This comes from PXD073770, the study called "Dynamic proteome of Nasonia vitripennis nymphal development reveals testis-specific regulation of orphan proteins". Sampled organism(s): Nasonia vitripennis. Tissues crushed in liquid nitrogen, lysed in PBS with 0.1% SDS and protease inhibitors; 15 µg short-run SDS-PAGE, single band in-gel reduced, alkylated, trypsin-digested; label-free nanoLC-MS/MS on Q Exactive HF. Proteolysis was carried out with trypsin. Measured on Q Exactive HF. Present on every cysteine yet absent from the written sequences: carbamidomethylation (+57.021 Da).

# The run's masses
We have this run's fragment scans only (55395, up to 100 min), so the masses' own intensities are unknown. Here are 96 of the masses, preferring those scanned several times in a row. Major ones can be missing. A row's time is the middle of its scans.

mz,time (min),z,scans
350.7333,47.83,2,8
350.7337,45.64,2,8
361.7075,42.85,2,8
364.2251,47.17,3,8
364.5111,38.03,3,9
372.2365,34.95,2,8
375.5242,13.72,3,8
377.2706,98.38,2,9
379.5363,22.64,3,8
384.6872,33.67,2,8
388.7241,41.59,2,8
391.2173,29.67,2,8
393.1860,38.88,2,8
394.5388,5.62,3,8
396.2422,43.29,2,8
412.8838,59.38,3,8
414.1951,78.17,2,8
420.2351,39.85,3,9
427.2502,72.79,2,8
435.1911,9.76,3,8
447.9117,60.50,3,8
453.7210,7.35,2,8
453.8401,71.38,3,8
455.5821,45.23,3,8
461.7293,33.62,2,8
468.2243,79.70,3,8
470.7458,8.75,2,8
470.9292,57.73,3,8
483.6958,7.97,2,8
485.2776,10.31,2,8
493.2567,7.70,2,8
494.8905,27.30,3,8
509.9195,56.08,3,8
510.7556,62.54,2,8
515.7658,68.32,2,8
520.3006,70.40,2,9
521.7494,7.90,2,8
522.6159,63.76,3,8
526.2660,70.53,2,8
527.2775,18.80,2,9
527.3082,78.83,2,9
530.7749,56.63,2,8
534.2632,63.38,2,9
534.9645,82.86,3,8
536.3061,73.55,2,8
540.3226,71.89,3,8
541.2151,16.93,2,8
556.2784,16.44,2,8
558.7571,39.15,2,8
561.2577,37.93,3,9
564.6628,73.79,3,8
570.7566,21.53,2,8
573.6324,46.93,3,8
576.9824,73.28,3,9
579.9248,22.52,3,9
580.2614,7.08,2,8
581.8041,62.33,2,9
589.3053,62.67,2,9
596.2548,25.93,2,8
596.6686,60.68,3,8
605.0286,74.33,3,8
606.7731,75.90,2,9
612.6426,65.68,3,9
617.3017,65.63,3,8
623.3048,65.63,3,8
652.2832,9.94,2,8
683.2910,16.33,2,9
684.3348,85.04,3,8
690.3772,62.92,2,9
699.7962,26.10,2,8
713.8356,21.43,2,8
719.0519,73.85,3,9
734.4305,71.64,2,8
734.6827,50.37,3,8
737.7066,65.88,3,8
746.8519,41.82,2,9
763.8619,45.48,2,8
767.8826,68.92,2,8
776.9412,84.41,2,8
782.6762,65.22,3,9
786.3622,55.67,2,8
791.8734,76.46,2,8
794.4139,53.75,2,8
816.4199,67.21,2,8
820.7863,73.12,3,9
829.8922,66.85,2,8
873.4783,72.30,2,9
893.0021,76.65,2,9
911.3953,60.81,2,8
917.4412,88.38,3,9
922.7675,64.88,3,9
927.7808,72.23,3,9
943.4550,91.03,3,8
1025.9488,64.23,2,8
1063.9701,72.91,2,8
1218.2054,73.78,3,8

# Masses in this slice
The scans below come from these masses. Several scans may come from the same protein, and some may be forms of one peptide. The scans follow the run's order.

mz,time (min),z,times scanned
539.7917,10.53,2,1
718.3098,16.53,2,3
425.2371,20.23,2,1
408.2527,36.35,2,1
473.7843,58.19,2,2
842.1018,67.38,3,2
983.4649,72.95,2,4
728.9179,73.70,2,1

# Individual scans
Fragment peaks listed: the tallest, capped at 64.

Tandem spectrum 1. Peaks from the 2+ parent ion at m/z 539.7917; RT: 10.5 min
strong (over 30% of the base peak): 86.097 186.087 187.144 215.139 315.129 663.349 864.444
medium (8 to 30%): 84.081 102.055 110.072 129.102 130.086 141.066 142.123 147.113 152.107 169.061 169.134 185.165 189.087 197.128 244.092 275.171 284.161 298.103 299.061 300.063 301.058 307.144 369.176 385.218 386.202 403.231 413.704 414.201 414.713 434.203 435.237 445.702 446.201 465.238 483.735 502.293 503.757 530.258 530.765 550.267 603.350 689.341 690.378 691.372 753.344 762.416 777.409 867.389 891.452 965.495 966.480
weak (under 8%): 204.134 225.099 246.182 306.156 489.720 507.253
Peptide candidates:
  LTSSSTVQQK - 0.99
Fragment matches:
m/z 84.081: imm K-NH3
m/z 86.097: imm L/I
m/z 129.102: y1-H2O
m/z 130.086: y1-NH3
m/z 147.113: y1
m/z 187.144: a2
m/z 189.087: int(TS)
m/z 197.128: b2-H2O
m/z 215.139: b2
m/z 275.171: y2
m/z 284.161: b3-H2O
m/z 385.218: y3-H2O
m/z 386.202: y3-NH3
m/z 403.231: y3
m/z 502.293: y4
m/z 603.350: y5
m/z 690.378: y6
m/z 777.409: y7
m/z 864.444: y8
m/z 965.495: y9
Another precursor seems to contribute: ANEVIDKCK, charge 2, m/z 538.77; its peaks: b2 186.087, y2 307.144, b3 315.129, b4 414.201, y3 435.237, y4 550.267, y5 663.349, y6 762.416

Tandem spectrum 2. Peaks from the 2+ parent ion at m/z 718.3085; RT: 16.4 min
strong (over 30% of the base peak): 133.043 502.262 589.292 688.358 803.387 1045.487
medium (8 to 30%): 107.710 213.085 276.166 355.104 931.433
Peptide candidates:
  ETCNQDVSPETR - 0.99
Fragment matches:
m/z 133.043: imm C(cam)
m/z 213.085: b2-H2O
m/z 276.166: y2
m/z 502.262: y4
m/z 589.292: y5
m/z 688.358: y6
m/z 803.387: y7
m/z 1045.487: y9

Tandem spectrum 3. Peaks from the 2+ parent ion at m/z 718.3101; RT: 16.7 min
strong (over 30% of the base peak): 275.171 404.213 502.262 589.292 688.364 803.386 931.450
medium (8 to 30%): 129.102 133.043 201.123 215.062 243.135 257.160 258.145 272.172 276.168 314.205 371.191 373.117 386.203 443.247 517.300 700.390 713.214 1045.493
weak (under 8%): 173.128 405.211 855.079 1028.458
Same precursor as scan 2 and at about the same time. Shared peaks include that scan's y2, y4, y5, y6, y7 and y9.
Peptide candidates:
  ETCNQDVSPETR - 0.99
Fragment matches:
m/z 133.043: imm C(cam)
m/z 276.168: y2
m/z 373.117: b3-H2O
m/z 405.211: y3
m/z 502.262: y4
m/z 589.292: y5
m/z 688.364: y6
m/z 803.386: y7
m/z 931.450: y8
m/z 1028.458: y9-NH3
m/z 1045.493: y9

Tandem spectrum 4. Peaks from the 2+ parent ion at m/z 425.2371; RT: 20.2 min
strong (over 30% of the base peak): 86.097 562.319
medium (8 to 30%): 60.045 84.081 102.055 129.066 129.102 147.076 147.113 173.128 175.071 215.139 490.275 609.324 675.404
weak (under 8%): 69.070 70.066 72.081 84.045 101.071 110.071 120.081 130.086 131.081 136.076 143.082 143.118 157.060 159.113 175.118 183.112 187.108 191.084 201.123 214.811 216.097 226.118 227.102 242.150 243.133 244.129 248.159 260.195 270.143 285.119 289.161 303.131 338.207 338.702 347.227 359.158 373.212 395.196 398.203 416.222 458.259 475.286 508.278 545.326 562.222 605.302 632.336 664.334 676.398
Peptide candidates:
  SSISQSLK - 0.99
Fragment matches:
m/z 60.045: a1
m/z 84.045: imm Q-NH3
m/z 84.081: imm K-NH3
m/z 86.097: imm L/I
m/z 101.071: imm Q
m/z 129.102: y1-H2O
m/z 130.086: y1-NH3
m/z 147.076: a2
m/z 147.113: y1
m/z 157.060: b2-H2O
m/z 173.128: int(SI-CO)
m/z 175.071: b2
m/z 183.112: int(SI-H2O)
m/z 201.123: int(SI)
m/z 216.097: int(SQ)
m/z 260.195: y2
m/z 270.143: b3-H2O
m/z 285.119: int(SQS-H2O)
m/z 303.131: int(SQS)
m/z 338.207: y6++
m/z 347.227: y3
m/z 373.212: y7-NH3++
m/z 458.259: y4-NH3
m/z 475.286: y4
m/z 562.319: y5
m/z 675.404: y6

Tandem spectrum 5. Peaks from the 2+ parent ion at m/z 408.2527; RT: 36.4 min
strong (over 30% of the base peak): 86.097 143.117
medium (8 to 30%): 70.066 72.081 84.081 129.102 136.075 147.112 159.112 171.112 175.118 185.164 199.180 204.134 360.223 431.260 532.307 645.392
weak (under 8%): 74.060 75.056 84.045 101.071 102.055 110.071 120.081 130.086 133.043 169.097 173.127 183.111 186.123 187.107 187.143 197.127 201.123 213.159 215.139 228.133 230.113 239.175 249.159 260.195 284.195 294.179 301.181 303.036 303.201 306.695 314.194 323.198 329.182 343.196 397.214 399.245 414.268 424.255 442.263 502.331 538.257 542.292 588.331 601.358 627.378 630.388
Peptide candidates:
  GILTAGVGK - 0.99
Fragment matches:
m/z 72.081: imm V
m/z 74.060: imm T
m/z 84.081: imm K-NH3
m/z 86.097: imm L/I
m/z 129.102: y1-H2O
m/z 130.086: y1-NH3
m/z 143.117: a2
m/z 147.112: y1
m/z 171.112: b2
m/z 186.123: y2-H2O
m/z 187.107: y2-NH3
m/z 187.143: int(LT-CO)
m/z 197.127: int(LT-H2O)
m/z 204.134: y2
m/z 215.139: int(LT)
m/z 228.133: int(AGV)
m/z 230.113: int(TAG)
m/z 284.195: b3
m/z 303.201: y3
m/z 314.194: y7-H2O++
m/z 323.198: y7++
m/z 329.182: int(TAGV)
m/z 343.196: y4-NH3
m/z 360.223: y4
m/z 399.245: parent-H2O++
m/z 431.260: y5
m/z 532.307: y6
m/z 627.378: y7-H2O
m/z 645.392: y7

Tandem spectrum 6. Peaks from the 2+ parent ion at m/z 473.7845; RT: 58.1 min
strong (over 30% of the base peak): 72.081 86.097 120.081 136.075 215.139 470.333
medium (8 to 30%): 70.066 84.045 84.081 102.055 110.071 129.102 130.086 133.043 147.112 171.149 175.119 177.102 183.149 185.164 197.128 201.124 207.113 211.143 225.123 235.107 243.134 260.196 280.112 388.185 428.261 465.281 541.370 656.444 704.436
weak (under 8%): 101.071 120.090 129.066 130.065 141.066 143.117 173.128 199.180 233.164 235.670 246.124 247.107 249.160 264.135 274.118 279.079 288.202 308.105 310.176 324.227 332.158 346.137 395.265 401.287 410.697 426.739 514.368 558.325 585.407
Peptide candidates:
  ELYAPILK - 0.99
Fragment matches:
m/z 70.066: imm P
m/z 84.045: imm E-H2O
m/z 84.081: imm K-NH3
m/z 86.097: imm L/I
m/z 102.055: a1
m/z 129.102: y1-H2O
m/z 130.086: y1-NH3
m/z 136.075: imm Y
m/z 147.112: y1
m/z 183.149: int(PI-CO)
m/z 207.113: int(YA-CO)
m/z 211.143: int(PI)
m/z 215.139: a2
m/z 225.123: b2-H2O
m/z 235.107: int(YA)
m/z 235.670: y4++
m/z 243.134: b2
m/z 260.196: y2
m/z 324.227: int(PIL)
m/z 332.158: int(YAP)
m/z 388.185: b3-H2O
m/z 395.265: int(APIL)
m/z 470.333: y4
m/z 541.370: y5
m/z 704.436: y6
Another precursor seems to contribute: QYAALLLR, charge 2, m/z 474.29; its peaks: y1 175.119, y2 288.202, y3 401.287, y4 514.368, y5 585.407, y6 656.444

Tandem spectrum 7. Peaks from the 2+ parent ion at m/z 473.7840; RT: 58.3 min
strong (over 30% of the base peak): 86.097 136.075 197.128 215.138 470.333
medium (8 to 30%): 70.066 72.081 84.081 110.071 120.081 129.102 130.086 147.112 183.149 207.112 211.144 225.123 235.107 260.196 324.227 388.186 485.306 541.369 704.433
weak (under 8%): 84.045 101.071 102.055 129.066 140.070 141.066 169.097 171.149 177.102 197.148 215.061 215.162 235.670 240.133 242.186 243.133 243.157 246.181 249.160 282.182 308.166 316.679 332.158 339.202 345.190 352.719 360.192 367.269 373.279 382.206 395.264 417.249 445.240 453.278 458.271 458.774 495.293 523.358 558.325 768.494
The same precursor as scan 6 and at about the same time. Recurring here: scan 6's b2, y1, y2, y4, y4++, y5 and y6.
Peptide candidates:
  ELYAPILK - 0.99
Fragment matches:
m/z 70.066: imm P
m/z 84.045: imm E-H2O
m/z 84.081: imm K-NH3
m/z 86.097: imm L/I
m/z 102.055: a1
m/z 129.102: y1-H2O
m/z 130.086: y1-NH3
m/z 136.075: imm Y
m/z 147.112: y1
m/z 169.097: int(AP)
m/z 183.149: int(PI-CO)
m/z 207.112: int(YA-CO)
m/z 211.144: int(PI)
m/z 215.138: a2
m/z 225.123: b2-H2O
m/z 235.107: int(YA)
m/z 235.670: y4++
m/z 242.186: y2-H2O
m/z 243.133: b2
m/z 260.196: y2
m/z 282.182: int(API)
m/z 324.227: int(PIL)
m/z 332.158: int(YAP)
m/z 352.719: y6++
m/z 373.279: y3
m/z 388.186: b3-H2O
m/z 395.264: int(APIL)
m/z 445.240: int(LYAP)
m/z 470.333: y4
m/z 541.369: y5
m/z 704.433: y6

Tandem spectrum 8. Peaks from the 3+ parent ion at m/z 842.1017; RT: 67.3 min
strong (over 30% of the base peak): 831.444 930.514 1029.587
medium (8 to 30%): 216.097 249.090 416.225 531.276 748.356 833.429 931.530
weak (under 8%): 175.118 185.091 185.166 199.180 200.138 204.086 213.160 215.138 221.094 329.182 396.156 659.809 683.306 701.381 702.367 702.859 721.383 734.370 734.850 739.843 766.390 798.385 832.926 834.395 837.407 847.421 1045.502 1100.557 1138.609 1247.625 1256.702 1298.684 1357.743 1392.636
Peptide candidates:
  M[Oxidation]TFGEDKDKVTNIVVPQLNGFR - 0.90
Fragment matches:
m/z 175.118: y1
m/z 185.091: b2-CH4SO
m/z 185.166: int(IV-CO)
m/z 213.160: int(IV)
m/z 216.097: int(TN)
m/z 221.094: a2
m/z 249.090: b2
m/z 329.182: int(TNI)
m/z 396.156: b3
m/z 416.225: y7++
m/z 683.306: b12-NH3++
m/z 739.843: b13-NH3++
m/z 748.356: b13++
m/z 831.444: y7
m/z 847.421: b15++
m/z 930.514: y8
m/z 1029.587: y9
m/z 1138.609: y20++
m/z 1256.702: y11
m/z 1357.743: y12

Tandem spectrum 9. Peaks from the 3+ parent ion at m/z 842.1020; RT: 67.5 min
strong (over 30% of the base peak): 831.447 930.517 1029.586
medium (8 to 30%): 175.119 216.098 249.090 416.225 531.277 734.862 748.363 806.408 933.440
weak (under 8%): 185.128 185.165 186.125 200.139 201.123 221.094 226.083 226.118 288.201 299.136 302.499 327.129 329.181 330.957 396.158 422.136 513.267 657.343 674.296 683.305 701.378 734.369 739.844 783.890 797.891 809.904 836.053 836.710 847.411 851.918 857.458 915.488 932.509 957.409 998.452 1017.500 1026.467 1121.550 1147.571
Same precursor as scan 8 and at about the same time. Shared peaks include scan 8's b2, b3, b13++, y1, y7, y7++, y8 and y9.
Peptide candidates:
  M[Oxidation]TFGEDKDKVTNIVVPQLNGFR - 0.90
Fragment matches:
m/z 175.119: y1
m/z 201.123: int(VT)
m/z 216.098: int(TN)
m/z 221.094: a2
m/z 226.118: int(PQ)
m/z 249.090: b2
m/z 329.181: int(TNI)
m/z 396.158: b3
m/z 416.225: y7++
m/z 683.305: b12-NH3++
m/z 739.844: b13-NH3++
m/z 748.363: b13++
m/z 797.891: b14++
m/z 831.447: y7
m/z 930.517: y8
m/z 1029.586: y9

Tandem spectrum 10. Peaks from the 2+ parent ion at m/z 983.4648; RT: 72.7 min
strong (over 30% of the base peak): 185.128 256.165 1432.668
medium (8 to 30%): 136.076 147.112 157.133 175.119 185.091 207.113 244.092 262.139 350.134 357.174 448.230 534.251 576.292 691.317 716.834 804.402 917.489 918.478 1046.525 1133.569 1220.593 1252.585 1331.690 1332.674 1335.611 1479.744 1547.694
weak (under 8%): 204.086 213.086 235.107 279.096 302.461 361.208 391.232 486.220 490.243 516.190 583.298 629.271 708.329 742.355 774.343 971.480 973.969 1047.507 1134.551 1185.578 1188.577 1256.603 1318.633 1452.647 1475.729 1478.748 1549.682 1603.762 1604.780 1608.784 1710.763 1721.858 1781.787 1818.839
Peptide candidates:
  AIAYDPDSSEILDQCLR - 0.99
Fragment matches:
m/z 136.076: imm Y
m/z 157.133: a2
m/z 175.119: y1
m/z 185.091: int(DP-CO)
m/z 185.128: b2
m/z 207.113: int(AY-CO)
m/z 213.086: int(DP)
m/z 235.107: int(AY)
m/z 244.092: int(DQ)
m/z 256.165: b3
m/z 279.096: int(YD)
m/z 350.134: int(AYD)
m/z 357.174: int(LDQ)
m/z 448.230: y3
m/z 516.190: int(PDSSE)
m/z 534.251: b5
m/z 576.292: y4
m/z 629.271: int(PDSSEI)
m/z 691.317: y5
m/z 708.329: y12-NH3++
m/z 716.834: y12++
m/z 774.343: y13++
m/z 804.402: y6
m/z 917.489: y7
m/z 1046.525: y8
m/z 1133.569: y9
m/z 1220.593: y10
m/z 1335.611: y11
m/z 1432.668: y12
m/z 1547.694: y13
m/z 1710.763: y14
m/z 1781.787: y15

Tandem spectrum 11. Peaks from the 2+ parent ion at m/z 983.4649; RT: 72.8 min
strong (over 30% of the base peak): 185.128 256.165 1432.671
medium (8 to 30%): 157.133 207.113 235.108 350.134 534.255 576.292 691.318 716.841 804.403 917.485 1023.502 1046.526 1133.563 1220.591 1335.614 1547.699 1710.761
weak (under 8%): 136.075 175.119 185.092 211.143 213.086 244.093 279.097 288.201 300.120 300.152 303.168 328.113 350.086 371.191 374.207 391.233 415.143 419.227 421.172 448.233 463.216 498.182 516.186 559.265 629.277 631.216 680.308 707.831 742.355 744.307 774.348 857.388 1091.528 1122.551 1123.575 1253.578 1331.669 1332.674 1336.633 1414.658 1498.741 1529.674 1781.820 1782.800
The same precursor as scan 10 and at about the same time. Recurring here: that scan's y9, y10, y11, y12, y12++, y13, y13++ and y14.
Peptide candidates:
  AIAYDPDSSEILDQCLR - 0.99
Fragment matches:
m/z 136.075: imm Y
m/z 157.133: a2
m/z 175.119: y1
m/z 185.092: int(DP-CO)
m/z 185.128: b2
m/z 207.113: int(AY-CO)
m/z 213.086: int(DP)
m/z 235.108: int(AY)
m/z 244.093: int(DQ)
m/z 256.165: b3
m/z 279.097: int(YD)
m/z 288.201: y2
m/z 300.120: int(PDS)
m/z 328.113: int(DPD)
m/z 350.134: int(AYD)
m/z 391.233: a4
m/z 415.143: int(DPDS)
m/z 419.227: b4
m/z 448.233: y3
m/z 463.216: int(IAYD)
m/z 534.255: b5
m/z 559.265: y4-NH3
m/z 576.292: y4
m/z 629.277: int(PDSSEI)
m/z 691.318: y5
m/z 707.831: y12-H2O++
m/z 716.841: y12++
m/z 774.348: y13++
m/z 804.403: y6
m/z 917.485: y7
m/z 1046.526: y8
m/z 1133.563: y9
m/z 1220.591: y10
m/z 1335.614: y11
m/z 1414.658: y12-H2O
m/z 1432.671: y12
m/z 1529.674: y13-H2O
m/z 1547.699: y13
m/z 1710.761: y14

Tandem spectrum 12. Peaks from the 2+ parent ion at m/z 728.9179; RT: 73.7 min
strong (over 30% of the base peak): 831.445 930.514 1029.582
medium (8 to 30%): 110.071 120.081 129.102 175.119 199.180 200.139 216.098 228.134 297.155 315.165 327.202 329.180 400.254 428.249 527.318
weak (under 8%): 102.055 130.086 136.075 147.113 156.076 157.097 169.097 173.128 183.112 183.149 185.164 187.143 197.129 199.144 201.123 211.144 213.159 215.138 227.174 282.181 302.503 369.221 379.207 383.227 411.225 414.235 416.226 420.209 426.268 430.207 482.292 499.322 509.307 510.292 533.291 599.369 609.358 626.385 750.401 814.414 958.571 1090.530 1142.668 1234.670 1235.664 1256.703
Compared with scan 8, this peptide measures about 1067.46 Da lighter. Shared peaks include scan 8's y1, y7, y7++, y8, y9 and y11.
Peptide candidates:
  VTNIVVPQLNGFR - 0.99
Fragment matches:
m/z 120.081: imm F
m/z 173.128: a2
m/z 175.119: y1
m/z 183.112: b2-H2O
m/z 185.164: int(IV-CO)
m/z 197.129: int(VP)
m/z 199.144: int(VV)
m/z 200.139: int(NI-CO)
m/z 201.123: b2
m/z 213.159: int(IV)
m/z 216.098: int(TN)
m/z 228.134: int(NI)
m/z 297.155: b3-H2O
m/z 315.165: b3
m/z 327.202: int(NIV)
m/z 329.180: int(TNI)
m/z 379.207: y3
m/z 400.254: a4
m/z 411.225: b4-NH3
m/z 416.226: y7++
m/z 426.268: int(NIVV)
m/z 428.249: b4
m/z 499.322: a5
m/z 509.307: b5-H2O
m/z 510.292: b5-NH3
m/z 527.318: b5
m/z 609.358: b6-NH3
m/z 626.385: b6
m/z 814.414: y7-NH3
m/z 831.445: y7
m/z 930.514: y8
m/z 1029.582: y9
m/z 1142.668: y10
m/z 1256.703: y11

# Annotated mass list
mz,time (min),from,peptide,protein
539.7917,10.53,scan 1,LTSSSTVQQK,"Phosphatidate cytidylyltransferase, mitochondrial (A0A7M7H3M4)"
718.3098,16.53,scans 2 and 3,ETCNQDVSPETR,"Phosphatidate cytidylyltransferase, mitochondrial (A0A7M7H3M4)"
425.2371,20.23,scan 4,SSISQSLK,"Phosphatidate cytidylyltransferase, mitochondrial (A0A7M7H3M4)"
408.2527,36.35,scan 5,GILTAGVGK,"Phosphatidate cytidylyltransferase, mitochondrial (A0A7M7H3M4)"
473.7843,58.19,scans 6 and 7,ELYAPILK,"Phosphatidate cytidylyltransferase, mitochondrial (A0A7M7H3M4)"
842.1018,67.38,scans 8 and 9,M[Oxidation]TFGEDKDKVTNIVVPQLNGFR,"Phosphatidate cytidylyltransferase, mitochondrial (A0A7M7H3M4)"
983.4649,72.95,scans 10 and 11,AIAYDPDSSEILDQCLR,"Phosphatidate cytidylyltransferase, mitochondrial (A0A7M7H3M4)"
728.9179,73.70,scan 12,VTNIVVPQLNGFR,"Phosphatidate cytidylyltransferase, mitochondrial (A0A7M7H3M4)"

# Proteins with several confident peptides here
- Scans 1, 2, 3, 4, 5, 6, 7, 8, 9, 10, 11 and 12: 8 peptides of Phosphatidate cytidylyltransferase, mitochondrial (A0A7M7H3M4). These scans cover residues 1-30, 46-57, 91-107, 113-129 and 150-159 of its 186 residues.